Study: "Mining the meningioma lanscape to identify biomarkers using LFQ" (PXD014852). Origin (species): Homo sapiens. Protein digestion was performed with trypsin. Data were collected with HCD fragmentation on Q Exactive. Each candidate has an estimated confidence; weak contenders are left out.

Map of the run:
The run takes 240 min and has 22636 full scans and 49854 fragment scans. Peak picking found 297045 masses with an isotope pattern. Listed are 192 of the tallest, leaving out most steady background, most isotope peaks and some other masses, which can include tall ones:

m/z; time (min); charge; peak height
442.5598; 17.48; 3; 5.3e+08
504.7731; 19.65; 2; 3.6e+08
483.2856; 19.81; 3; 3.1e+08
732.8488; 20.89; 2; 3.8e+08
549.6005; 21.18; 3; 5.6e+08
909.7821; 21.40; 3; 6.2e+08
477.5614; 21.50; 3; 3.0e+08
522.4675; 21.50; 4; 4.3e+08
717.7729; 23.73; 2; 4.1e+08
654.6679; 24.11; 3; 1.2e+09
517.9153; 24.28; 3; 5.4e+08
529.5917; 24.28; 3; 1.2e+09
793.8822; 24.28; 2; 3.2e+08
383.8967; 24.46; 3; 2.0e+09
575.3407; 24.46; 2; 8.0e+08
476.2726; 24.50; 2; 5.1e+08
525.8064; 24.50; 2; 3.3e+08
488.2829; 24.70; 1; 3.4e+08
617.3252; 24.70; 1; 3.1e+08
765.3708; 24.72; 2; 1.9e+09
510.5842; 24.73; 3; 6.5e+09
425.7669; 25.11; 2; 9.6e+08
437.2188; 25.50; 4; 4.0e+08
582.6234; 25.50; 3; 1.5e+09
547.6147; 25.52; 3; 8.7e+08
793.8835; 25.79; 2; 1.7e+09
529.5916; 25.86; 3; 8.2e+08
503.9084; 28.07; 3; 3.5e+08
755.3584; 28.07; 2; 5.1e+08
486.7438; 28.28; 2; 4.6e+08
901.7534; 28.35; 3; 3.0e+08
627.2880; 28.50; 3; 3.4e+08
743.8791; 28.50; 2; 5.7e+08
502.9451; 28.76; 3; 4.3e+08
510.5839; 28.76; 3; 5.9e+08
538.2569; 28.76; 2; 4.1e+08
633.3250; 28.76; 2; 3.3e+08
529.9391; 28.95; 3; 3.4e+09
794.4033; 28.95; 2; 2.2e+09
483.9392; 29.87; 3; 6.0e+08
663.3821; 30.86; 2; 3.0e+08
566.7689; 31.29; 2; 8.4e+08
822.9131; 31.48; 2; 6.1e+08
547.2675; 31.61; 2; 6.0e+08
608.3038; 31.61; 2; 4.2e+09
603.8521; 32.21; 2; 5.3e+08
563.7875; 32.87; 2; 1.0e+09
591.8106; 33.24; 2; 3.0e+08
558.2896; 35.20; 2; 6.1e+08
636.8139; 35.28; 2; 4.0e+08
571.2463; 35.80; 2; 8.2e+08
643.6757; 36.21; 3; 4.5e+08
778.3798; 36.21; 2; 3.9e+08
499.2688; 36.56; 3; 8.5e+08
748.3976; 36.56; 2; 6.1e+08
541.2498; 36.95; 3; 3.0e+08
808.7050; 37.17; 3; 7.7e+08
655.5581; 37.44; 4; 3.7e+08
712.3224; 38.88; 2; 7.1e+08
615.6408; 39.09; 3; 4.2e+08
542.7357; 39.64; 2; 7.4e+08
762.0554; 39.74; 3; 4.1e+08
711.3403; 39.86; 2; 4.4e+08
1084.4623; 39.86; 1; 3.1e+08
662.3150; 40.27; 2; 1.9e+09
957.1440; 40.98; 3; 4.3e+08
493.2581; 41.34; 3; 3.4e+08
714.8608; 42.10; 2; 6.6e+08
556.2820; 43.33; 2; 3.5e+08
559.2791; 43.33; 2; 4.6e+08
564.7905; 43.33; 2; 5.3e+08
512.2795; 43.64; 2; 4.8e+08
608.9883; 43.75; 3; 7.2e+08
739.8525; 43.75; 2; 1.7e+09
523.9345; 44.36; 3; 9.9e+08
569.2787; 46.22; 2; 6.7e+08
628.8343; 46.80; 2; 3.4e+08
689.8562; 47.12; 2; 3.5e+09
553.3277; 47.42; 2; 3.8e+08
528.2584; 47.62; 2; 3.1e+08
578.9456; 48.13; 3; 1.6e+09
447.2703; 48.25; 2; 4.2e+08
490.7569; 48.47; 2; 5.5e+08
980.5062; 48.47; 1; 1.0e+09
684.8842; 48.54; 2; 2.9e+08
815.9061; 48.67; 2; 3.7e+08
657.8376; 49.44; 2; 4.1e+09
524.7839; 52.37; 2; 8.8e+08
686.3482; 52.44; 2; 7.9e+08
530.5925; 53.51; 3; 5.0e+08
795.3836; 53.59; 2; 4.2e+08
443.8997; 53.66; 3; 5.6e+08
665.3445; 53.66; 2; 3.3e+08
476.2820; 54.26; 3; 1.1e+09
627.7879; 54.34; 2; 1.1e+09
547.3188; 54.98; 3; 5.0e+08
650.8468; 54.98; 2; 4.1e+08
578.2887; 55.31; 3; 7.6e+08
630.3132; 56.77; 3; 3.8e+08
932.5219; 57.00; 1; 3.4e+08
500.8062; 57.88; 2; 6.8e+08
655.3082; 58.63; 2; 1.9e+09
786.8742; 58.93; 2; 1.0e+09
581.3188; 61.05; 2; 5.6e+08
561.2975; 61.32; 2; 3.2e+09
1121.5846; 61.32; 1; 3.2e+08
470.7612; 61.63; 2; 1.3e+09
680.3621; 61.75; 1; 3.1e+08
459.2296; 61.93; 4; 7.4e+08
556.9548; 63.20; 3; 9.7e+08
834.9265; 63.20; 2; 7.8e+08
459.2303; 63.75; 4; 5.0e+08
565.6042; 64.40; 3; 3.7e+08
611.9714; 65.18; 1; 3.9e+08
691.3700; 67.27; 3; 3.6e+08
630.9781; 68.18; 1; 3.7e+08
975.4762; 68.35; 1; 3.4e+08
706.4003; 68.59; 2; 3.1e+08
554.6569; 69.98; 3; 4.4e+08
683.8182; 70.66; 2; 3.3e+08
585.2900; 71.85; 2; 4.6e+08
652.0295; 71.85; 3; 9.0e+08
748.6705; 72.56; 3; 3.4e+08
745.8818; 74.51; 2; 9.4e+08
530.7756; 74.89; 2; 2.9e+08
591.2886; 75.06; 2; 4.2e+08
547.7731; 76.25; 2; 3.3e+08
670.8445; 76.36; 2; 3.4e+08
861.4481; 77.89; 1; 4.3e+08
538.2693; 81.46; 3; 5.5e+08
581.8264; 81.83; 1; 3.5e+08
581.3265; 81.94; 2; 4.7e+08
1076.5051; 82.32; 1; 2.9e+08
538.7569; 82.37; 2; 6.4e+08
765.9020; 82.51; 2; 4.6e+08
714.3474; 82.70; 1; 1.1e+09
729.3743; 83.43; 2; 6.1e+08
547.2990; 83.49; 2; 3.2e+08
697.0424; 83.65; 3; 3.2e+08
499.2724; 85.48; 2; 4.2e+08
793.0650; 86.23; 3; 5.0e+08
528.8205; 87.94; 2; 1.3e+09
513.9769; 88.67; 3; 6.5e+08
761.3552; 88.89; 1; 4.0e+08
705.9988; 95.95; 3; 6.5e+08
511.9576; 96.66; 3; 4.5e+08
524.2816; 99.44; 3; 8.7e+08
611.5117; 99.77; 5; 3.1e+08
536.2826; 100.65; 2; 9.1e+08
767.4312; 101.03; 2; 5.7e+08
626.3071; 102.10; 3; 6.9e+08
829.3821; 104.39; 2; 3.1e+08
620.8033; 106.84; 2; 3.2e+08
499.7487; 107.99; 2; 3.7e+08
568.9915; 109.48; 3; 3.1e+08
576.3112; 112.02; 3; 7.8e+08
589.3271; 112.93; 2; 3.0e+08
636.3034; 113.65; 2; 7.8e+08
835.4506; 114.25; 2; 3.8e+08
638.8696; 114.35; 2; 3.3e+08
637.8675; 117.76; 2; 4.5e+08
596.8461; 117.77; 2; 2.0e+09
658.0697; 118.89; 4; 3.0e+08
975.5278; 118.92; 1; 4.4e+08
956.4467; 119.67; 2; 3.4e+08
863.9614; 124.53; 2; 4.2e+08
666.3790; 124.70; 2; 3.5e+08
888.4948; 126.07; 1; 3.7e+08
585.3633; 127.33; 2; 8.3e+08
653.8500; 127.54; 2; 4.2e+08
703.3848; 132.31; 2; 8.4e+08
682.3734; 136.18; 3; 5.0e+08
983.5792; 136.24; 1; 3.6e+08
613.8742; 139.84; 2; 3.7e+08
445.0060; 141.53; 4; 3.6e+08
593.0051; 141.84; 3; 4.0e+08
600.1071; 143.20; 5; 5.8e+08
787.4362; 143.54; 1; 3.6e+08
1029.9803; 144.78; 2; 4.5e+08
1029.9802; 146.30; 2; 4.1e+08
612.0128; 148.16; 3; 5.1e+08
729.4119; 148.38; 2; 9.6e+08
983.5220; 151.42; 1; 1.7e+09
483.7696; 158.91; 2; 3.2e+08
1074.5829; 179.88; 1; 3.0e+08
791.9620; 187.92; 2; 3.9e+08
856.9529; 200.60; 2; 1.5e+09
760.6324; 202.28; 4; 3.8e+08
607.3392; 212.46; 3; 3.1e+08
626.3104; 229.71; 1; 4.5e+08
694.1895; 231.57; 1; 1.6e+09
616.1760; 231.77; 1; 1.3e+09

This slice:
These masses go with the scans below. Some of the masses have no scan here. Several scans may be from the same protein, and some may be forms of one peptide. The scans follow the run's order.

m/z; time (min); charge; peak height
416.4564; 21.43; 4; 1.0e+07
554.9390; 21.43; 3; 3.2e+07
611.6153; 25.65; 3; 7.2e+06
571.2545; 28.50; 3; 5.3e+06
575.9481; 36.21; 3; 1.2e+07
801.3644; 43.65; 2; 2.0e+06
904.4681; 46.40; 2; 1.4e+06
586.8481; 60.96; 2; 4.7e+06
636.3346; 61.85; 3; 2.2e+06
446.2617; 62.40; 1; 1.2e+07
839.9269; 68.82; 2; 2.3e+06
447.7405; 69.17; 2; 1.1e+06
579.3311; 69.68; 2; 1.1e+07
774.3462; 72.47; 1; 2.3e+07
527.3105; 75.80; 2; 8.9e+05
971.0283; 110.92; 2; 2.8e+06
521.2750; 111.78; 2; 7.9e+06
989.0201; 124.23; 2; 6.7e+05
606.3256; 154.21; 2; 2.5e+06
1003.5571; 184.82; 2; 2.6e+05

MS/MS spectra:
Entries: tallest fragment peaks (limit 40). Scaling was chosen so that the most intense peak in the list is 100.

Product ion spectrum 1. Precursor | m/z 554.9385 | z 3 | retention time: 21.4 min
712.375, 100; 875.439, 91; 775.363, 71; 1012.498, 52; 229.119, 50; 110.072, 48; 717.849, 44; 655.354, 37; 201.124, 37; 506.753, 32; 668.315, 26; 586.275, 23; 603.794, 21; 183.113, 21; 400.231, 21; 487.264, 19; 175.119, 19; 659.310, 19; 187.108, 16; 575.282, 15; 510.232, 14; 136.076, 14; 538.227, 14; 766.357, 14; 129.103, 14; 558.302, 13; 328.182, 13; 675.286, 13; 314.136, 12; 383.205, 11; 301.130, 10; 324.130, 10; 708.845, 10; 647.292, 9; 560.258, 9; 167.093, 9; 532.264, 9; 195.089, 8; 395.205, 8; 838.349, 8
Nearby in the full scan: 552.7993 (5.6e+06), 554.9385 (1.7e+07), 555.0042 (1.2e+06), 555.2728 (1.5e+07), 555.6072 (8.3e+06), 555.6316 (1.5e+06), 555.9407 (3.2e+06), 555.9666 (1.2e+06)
Explained peaks:
175.119 y1+
400.231 y3+
487.264 y4+
558.302 y5+
655.354 y6+
712.375 y7+
875.439 y8+
1012.498 y9+
506.753 y9++
575.282 y10++
603.794 y11++
668.315 y12++
717.849 y13++
775.363 y14++
229.119 b2+
383.205 y3-NH3+
659.310 y12-H2O++
708.845 y13-H2O++
766.357 y14-H2O++
201.124 a2+
167.093 int GH-CO
195.089 int GH
301.130 int HY
324.130 int EGH
110.072 imm H
136.076 imm Y
Candidates:
- IDVEGHHYGPASPQR	near certain, 99%

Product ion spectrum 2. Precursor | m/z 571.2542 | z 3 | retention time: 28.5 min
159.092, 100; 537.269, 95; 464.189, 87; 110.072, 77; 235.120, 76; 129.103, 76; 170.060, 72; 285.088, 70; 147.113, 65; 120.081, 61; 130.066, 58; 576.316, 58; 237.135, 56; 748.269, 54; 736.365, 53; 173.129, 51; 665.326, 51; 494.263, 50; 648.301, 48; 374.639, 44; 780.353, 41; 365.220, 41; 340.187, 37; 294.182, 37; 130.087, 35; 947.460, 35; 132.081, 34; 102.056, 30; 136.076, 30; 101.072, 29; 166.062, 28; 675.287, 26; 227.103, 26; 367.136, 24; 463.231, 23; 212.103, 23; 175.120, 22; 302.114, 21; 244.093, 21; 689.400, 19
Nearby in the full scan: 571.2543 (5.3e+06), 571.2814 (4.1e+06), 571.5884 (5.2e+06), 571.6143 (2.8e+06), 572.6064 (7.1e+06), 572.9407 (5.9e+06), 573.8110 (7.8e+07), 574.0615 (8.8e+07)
Explained peaks:
147.113 y1+
294.182 y2+
365.220 y3+
537.269 y5+
665.326 y6+
736.365 y7+
947.460 y9+
302.114 b2+
129.103 y1-H2O+
130.087 y1-NH3+
648.301 y6-NH3+
748.269 b6-NH3+
374.639 b6-NH3++
212.103 int PN
235.120 int PH
244.093 int GDA
367.136 int HND
464.189 int DPHN
675.287 int PHNDPN
101.072 imm Q
110.072 imm H
120.081 imm F
159.092 imm W
Candidates:
- WDPHNDPNAQGDAFK	near certain, 99%

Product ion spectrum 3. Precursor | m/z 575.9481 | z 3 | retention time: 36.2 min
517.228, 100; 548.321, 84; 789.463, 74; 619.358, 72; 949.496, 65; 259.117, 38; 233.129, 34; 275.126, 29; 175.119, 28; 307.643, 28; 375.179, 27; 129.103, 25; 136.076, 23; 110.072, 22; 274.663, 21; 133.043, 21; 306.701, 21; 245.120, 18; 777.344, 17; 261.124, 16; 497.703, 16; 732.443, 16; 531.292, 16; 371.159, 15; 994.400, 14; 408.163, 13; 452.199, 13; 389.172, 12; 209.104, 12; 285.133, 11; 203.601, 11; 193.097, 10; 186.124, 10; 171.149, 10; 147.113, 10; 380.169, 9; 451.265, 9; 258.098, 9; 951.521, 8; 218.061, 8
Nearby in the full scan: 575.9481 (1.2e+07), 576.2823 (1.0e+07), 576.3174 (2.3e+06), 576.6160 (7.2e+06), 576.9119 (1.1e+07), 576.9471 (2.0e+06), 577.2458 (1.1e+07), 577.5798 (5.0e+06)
Explained peaks:
175.119 y1+
451.265 y3+
548.321 y4+
274.663 y4++
619.358 y5+
732.443 y6+
789.463 y7+
949.496 y8+
275.126 b2+
389.172 b3+
517.228 b4+
259.117 b4++
307.643 b5++
777.344 b6+
994.400 b8+
497.703 b8++
531.292 y4-NH3+
371.159 b3-H2O+
380.169 b6-H2O++
218.061 int C[Carbamidomethyl]G
233.129 int PY-CO
261.124 int PY
110.072 imm H
133.043 imm C(cam)
136.076 imm Y
Candidates:
- HHNQPYC[Carbamidomethyl]GIAPYIR	near certain, 99%

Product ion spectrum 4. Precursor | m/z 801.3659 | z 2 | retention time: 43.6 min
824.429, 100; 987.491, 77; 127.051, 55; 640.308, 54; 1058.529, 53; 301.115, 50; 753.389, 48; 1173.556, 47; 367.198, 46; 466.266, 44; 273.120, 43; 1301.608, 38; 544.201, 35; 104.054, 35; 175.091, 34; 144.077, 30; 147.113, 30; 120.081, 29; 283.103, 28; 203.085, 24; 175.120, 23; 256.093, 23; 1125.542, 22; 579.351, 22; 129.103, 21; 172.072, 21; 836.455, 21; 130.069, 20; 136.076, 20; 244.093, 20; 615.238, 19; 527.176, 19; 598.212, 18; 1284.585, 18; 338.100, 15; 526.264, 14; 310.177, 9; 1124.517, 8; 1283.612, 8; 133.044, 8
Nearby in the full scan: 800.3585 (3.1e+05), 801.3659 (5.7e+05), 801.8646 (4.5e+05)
Explained peaks:
175.120 y1+
526.264 y4+
640.308 y5+
753.389 y6+
824.429 y7+
987.491 y8+
1058.529 y9+
1173.556 y10+
1301.608 y11+
172.072 b1+
301.115 b2+
544.201 b4+
615.238 b5+
1283.612 y11-H2O+
1284.585 y11-NH3+
283.103 b2-H2O+
527.176 b4-NH3+
598.212 b5-NH3+
144.077 a1+
273.120 a2+
244.093 int QD
136.076 imm Y
Candidates:
- [Carbamidomethyl]-NEQDAYAINSYTR	likely, 70%
- NE[Carbamidomethyl]QDAYAINSYTR	long shot, 5%

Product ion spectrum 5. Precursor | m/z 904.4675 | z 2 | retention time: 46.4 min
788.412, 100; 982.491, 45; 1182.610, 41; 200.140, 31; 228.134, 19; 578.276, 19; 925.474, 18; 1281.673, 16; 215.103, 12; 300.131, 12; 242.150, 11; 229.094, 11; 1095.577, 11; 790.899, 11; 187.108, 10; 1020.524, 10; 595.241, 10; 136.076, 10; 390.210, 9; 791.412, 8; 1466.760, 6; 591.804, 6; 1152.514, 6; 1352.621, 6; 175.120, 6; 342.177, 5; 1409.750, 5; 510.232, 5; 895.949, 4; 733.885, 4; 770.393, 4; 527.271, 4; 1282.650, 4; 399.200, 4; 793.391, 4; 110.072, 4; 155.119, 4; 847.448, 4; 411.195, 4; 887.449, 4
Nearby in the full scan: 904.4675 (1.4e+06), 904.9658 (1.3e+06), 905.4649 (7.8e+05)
Explained peaks:
175.120 y1+
390.210 y4+
578.276 y6+
788.412 y8+
925.474 y9+
982.491 y10+
1095.577 y11+
1182.610 y12+
591.804 y12++
1281.673 y13+
1409.750 y15+
1466.760 y16+
733.885 y16++
790.899 y17++
847.448 y18++
228.134 b2+
342.177 b3+
399.200 b4+
1020.524 b11+
770.393 y8-H2O+
510.232 b6-NH3+
200.140 a2+
895.949 prec-NH3++
187.108 int VS
229.094 int NGG
300.131 int NGGA
110.072 imm H
Candidates:
- NINGGAVSLGHPIGMSGAR	near certain, 99%

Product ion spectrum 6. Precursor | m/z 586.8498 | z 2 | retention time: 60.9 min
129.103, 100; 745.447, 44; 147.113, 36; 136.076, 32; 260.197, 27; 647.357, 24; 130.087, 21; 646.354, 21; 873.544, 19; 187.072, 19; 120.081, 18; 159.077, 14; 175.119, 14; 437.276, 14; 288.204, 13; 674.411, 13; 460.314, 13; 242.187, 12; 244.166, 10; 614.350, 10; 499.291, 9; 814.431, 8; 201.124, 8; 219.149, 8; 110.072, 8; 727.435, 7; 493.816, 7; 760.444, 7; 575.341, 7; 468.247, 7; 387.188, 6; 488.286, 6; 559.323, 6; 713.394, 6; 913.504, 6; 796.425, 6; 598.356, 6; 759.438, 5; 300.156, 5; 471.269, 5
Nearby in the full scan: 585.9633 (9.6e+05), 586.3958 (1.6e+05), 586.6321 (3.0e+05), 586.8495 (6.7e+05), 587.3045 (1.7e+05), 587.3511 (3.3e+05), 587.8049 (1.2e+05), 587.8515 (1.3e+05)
Explained peaks:
147.113 y1+
260.197 y2+
460.314 y4+
575.341 y5+
674.411 y6+
745.447 y7+
873.544 y8+
437.276 y8++
493.816 y9++
187.072 b2+
300.156 b3+
499.291 b5+
598.356 b6+
713.394 b7+
814.431 b8+
913.504 b9+
129.103 y1-H2O+
130.087 y1-NH3+
242.187 y2-H2O+
727.435 y7-H2O+
796.425 b8-H2O+
159.077 a2+
201.124 int TV
387.188 int AVDT
Candidates:
- DALKAVDTVLK	near certain, 99%
Probable co-eluting peptide: VFDKDGNGYISAAELR, charge 3, m/z 585.63; its peaks: y1+ 175.119, y2+ 288.204, y4+ 488.286, y5+ 559.323, y6+ 646.354, y7+ 759.438

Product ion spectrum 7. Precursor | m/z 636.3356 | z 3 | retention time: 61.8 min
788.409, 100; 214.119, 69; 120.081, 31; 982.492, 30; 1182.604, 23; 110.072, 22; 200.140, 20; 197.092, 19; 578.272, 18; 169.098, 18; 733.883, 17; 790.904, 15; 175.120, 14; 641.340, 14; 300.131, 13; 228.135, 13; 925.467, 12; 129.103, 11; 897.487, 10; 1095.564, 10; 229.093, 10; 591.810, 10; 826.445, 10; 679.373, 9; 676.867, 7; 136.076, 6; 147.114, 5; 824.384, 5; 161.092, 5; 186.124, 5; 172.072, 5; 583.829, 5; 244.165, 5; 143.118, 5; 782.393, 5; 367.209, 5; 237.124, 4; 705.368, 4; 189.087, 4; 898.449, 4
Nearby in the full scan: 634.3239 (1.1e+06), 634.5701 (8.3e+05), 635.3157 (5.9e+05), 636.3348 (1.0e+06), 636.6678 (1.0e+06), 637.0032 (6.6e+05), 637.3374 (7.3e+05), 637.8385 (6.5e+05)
Against scan 5, this peptide measures about 99.06 Da heavier. Shared peaks include scan 5's y8+, y9+, y10+, y11+, y12+, y12++, y16++ and y17++.
Explained peaks:
175.120 y1+
578.272 y6+
788.409 y8+
925.467 y9+
982.492 y10+
1095.564 y11+
1182.604 y12+
591.810 y12++
641.340 y13++
676.867 y14++
705.368 y15++
733.883 y16++
790.904 y17++
214.119 b2+
782.393 y17-NH3++
197.092 b2-NH3+
186.124 a2+
172.072 int NG
200.140 int NI-CO
228.135 int NI
229.093 int NGG
300.131 int NGGA
110.072 imm H
Candidates:
- VNINGGAVSLGHPIGMSGAR	near certain, 99%

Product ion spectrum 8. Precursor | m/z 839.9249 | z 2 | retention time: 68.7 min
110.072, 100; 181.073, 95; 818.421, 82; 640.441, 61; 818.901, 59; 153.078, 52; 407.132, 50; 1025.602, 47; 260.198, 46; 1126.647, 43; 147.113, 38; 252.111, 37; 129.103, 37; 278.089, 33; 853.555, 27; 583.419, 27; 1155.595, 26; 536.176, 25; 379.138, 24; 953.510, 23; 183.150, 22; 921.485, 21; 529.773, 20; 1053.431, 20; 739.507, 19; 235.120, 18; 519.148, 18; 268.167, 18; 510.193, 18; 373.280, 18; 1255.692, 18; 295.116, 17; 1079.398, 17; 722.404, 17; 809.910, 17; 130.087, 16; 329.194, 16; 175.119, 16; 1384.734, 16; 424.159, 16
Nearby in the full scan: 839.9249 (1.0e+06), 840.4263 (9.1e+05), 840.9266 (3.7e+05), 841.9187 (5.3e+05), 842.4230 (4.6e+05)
Explained peaks:
147.113 y1+
260.198 y2+
373.280 y3+
583.419 y5+
640.441 y6+
739.507 y7+
853.555 y8+
1025.602 y10+
1126.647 y11+
1255.692 y12+
1384.734 y13+
181.073 b1+
295.116 b2+
424.159 b3+
129.103 y1-H2O+
130.087 y1-NH3+
278.089 b2-NH3+
407.132 b3-NH3+
536.176 b4-NH3+
1079.398 b10-NH3+
153.078 a1+
268.167 int GPL
110.072 imm H
Candidates:
- [Carbamyl]-HNEETGDNVGPLIIK	very likely, 90%

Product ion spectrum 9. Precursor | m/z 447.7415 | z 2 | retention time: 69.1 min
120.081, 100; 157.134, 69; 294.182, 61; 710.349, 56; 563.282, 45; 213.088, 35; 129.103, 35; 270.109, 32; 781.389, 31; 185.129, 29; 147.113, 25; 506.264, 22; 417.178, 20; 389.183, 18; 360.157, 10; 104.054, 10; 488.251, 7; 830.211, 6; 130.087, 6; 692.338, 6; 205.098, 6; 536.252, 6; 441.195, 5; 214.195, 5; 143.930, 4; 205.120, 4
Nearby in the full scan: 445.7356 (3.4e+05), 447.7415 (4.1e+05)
Explained peaks:
147.113 y1+
294.182 y2+
506.264 y4+
563.282 y5+
710.349 y6+
781.389 y7+
185.129 b2+
129.103 y1-H2O+
130.087 y1-NH3+
488.251 y4-H2O+
692.338 y6-H2O+
157.134 a2+
205.098 int FG
213.088 int PD
270.109 int GPD
360.157 int PDF
417.178 int FGPD
120.081 imm F
Candidates:
- LAFGPDFK	near certain, 99%

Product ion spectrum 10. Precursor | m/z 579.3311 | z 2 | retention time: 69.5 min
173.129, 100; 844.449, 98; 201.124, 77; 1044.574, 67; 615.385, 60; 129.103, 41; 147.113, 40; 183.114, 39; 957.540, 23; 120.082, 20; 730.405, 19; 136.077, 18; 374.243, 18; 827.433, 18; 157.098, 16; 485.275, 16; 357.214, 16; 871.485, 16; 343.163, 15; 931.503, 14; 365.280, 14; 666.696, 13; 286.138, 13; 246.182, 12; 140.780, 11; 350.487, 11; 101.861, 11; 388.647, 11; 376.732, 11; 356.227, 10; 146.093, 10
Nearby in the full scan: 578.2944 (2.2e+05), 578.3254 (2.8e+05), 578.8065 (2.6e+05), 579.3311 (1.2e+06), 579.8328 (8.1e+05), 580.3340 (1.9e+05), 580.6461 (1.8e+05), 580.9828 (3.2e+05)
Explained peaks:
147.113 y1+
246.182 y2+
374.243 y3+
615.385 y5+
730.405 y6+
844.449 y7+
957.540 y8+
1044.574 y9+
201.124 b2+
129.103 y1-H2O+
357.214 y3-NH3+
485.275 y4-NH3+
827.433 y7-NH3+
183.114 b2-H2O+
173.129 a2+
343.163 int LND
Candidates:
- ISLNDLQQVK	near certain, 99%

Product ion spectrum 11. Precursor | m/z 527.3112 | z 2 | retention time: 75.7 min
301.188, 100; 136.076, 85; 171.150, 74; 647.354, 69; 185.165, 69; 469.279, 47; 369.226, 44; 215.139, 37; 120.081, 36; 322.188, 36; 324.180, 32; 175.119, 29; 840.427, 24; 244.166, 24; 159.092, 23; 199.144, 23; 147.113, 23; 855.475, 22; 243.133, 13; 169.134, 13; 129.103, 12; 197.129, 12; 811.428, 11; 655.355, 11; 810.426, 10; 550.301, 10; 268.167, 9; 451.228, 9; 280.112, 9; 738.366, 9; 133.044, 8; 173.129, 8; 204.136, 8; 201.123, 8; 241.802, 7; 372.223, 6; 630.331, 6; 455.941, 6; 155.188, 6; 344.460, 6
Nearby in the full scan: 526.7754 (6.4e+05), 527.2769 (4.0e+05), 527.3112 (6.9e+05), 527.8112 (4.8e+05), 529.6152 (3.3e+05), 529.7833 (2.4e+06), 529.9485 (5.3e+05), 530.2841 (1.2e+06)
Explained peaks:
147.113 y1+
204.136 y2+
301.188 y3+
372.223 y4+
469.279 y5+
655.355 y6+
855.475 y8+
199.144 b2+
129.103 y1-H2O+
268.167 b3-H2O+
171.150 a2+
159.092 imm W
Candidates:
- VVSLWPAPGK	near certain, 99%

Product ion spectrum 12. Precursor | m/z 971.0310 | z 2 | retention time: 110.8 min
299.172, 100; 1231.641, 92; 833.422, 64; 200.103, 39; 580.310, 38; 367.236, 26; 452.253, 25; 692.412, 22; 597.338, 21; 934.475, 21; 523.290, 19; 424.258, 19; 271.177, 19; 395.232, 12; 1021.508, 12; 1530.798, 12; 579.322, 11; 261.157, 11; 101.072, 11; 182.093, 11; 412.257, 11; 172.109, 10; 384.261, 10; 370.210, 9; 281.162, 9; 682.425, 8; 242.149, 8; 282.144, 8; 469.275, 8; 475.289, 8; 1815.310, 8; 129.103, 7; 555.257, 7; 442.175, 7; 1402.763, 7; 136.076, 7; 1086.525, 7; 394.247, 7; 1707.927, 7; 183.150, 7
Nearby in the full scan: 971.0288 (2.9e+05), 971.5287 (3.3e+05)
Explained peaks:
261.157 y2+
475.289 y4+
833.422 y7+
934.475 y8+
1021.508 y9+
1231.641 y11+
200.103 b2+
299.172 b3+
412.257 b4+
469.275 b5+
597.338 b7+
129.103 y1-H2O+
182.093 b2-H2O+
281.162 b3-H2O+
282.144 b3-NH3+
394.247 b4-H2O+
395.232 b4-NH3+
452.253 b5-NH3+
523.290 b6-NH3+
579.322 b7-H2O+
580.310 b7-NH3+
692.412 b8-H2O+
101.072 a1+
172.109 a2+
271.177 a3+
384.261 a4+
242.149 int LGA
Candidates:
- QAVLGAGLPISTPC[Carbamidomethyl]TTINK	near certain, 99%

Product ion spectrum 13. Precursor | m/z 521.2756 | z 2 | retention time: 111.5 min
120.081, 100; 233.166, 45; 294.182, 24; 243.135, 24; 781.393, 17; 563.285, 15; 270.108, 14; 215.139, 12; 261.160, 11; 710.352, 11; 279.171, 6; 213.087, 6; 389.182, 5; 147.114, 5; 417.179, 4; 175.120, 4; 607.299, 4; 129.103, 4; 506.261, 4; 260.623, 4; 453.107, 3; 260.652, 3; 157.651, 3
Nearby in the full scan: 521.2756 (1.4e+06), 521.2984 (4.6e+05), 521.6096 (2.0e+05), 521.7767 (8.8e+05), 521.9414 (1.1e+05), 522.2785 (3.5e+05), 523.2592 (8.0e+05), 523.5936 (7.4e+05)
Compared with scan 9, this peptide measures about 147.07 Da heavier. Recurring here: that scan's y1+, y2+, y4+, y5+, y6+ and y7+.
Explained peaks:
147.114 y1+
294.182 y2+
506.261 y4+
563.285 y5+
710.352 y6+
781.393 y7+
261.160 b2+
129.103 y1-H2O+
233.166 a2+
213.087 int PD
270.108 int GPD
417.179 int FGPD
120.081 imm F
Candidates:
- FLAFGPDFK	near certain, 99%

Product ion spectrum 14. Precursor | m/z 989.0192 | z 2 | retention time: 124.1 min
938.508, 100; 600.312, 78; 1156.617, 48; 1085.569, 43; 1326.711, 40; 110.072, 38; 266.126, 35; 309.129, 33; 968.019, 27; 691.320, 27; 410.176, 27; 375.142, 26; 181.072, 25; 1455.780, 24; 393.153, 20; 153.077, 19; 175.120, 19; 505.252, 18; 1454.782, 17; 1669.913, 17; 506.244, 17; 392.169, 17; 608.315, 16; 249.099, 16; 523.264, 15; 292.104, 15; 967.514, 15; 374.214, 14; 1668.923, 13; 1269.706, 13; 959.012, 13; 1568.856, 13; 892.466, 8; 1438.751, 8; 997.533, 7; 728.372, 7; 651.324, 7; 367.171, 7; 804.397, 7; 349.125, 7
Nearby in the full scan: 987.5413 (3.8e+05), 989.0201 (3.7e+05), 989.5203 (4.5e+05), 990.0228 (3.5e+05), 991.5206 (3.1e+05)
Explained peaks:
175.120 y1+
374.214 y3+
600.312 y5+
728.372 y6+
938.508 y8+
1085.569 y9+
1156.617 y10+
1269.706 y11+
1326.711 y12+
1454.782 y13+
1668.923 y15+
181.072 b1+
309.129 b2+
410.176 b3+
523.264 b4+
651.324 b5+
892.466 b8+
292.104 b2-NH3+
392.169 b3-H2O+
393.153 b3-NH3+
505.252 b4-H2O+
506.244 b4-NH3+
691.320 b6-NH3+
804.397 b7-NH3+
153.077 a1+
110.072 imm H
1455.780 y13+ isotope
1669.913 y15+ isotope
Candidates:
- [Carbamyl]-HQTLQGLAFPLQPEAQR	very likely, 90%

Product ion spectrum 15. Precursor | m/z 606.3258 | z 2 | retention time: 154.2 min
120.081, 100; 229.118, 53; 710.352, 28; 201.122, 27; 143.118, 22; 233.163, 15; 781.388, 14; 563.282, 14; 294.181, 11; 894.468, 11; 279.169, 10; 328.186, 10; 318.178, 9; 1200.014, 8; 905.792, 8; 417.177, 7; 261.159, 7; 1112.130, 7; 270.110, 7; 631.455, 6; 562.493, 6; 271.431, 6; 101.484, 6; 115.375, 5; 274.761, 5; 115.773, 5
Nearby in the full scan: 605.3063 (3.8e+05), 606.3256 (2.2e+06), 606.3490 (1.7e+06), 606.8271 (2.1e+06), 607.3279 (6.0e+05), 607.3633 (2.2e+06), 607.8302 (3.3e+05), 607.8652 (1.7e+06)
Compared with scan 13, the neutral mass is about 170.10 Da heavier. Shared peaks include that scan's y2+, y5+, y6+ and y7+.
Explained peaks:
294.181 y2+
563.282 y5+
710.352 y6+
781.388 y7+
894.468 y8+
318.178 b3+
143.118 a2+
233.163 int IF-CO
261.159 int IF
270.110 int GPD
417.177 int FGPD
120.081 imm F
Candidates:
- GIFLAFGPDFK	near certain, 99%

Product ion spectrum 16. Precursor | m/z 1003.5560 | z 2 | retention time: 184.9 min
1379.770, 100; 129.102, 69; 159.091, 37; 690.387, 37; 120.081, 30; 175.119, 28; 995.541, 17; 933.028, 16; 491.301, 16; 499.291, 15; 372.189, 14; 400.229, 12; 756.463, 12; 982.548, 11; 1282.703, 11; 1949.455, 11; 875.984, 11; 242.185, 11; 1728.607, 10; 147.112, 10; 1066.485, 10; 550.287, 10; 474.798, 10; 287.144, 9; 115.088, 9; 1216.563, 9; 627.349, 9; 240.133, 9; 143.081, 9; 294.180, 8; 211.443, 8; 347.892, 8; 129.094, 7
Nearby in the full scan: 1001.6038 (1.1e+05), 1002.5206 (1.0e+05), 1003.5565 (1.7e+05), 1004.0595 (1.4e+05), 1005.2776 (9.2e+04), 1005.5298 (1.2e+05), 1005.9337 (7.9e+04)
Explained peaks:
175.119 y1+
756.463 y7+
1282.703 y12+
1379.770 y13+
690.387 y13++
875.984 y16++
143.081 b1+
499.291 b4+
627.349 b5+
115.088 a1+
242.185 int LK
372.189 int KDQ
Candidates:
- [Carbamyl]-VLKDQPPNSVEGLLNALR	long shot, 35%

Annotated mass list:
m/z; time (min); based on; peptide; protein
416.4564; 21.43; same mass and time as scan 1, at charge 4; IDVEGHHYGPASPQR; ENPP6
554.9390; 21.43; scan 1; IDVEGHHYGPASPQR; ENPP6
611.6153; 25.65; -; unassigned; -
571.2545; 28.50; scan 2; WDPHNDPNAQGDAFK; SNRNP70
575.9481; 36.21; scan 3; HHNQPYC[Carbamidomethyl]GIAPYIR; SNRNP70
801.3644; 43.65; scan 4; [Carbamidomethyl]-NEQDAYAINSYTR (uncertain); ACAT1, if the peptide is right
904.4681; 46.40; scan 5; NINGGAVSLGHPIGMSGAR; ACAT1
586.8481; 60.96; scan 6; DALKAVDTVLK; ENPP6
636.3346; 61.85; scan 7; VNINGGAVSLGHPIGMSGAR; ACAT1
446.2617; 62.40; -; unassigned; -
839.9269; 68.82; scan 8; [Carbamyl]-HNEETGDNVGPLIIK; CISD1
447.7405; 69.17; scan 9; LAFGPDFK; ENPP6
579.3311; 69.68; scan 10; ISLNDLQQVK; ENPP6
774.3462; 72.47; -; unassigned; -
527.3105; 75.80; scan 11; VVSLWPAPGK; ENPP6
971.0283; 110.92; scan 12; QAVLGAGLPISTPC[Carbamidomethyl]TTINK; ACAT1
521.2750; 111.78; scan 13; FLAFGPDFK; ENPP6
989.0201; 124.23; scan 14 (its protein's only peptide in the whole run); [Carbamyl]-HQTLQGLAFPLQPEAQR; TWF2 (rests on one peptide)
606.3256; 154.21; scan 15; GIFLAFGPDFK; ENPP6
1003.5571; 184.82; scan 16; [Carbamyl]-VLKDQPPNSVEGLLNALR (only a guess); CYRIB, if the peptide is right

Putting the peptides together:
- Scans 1, 6, 9, 10, 11, 13 and 15: 7 peptides of Glycerophosphocholine cholinephosphodiesterase ENPP6 (ENPP6, Q6UWR7). These scans cover residues 192-206, 208-218, 259-268, 273-282 and 365-375 of its 440 residues.
- Scans 2 and 3: 2 peptides of U1 small nuclear ribonucleoprotein 70 kDa (SNRNP70, P08621). These scans cover residues 33-46 and 89-103 of its 437 residues.
- Scans 5, 7 and 12: 3 peptides of Acetyl-CoA acetyltransferase, mitochondrial (ACAT1, P24752). These scans cover residues 106-124 and 374-393 of its 427 residues. Scan 4 may belong here too.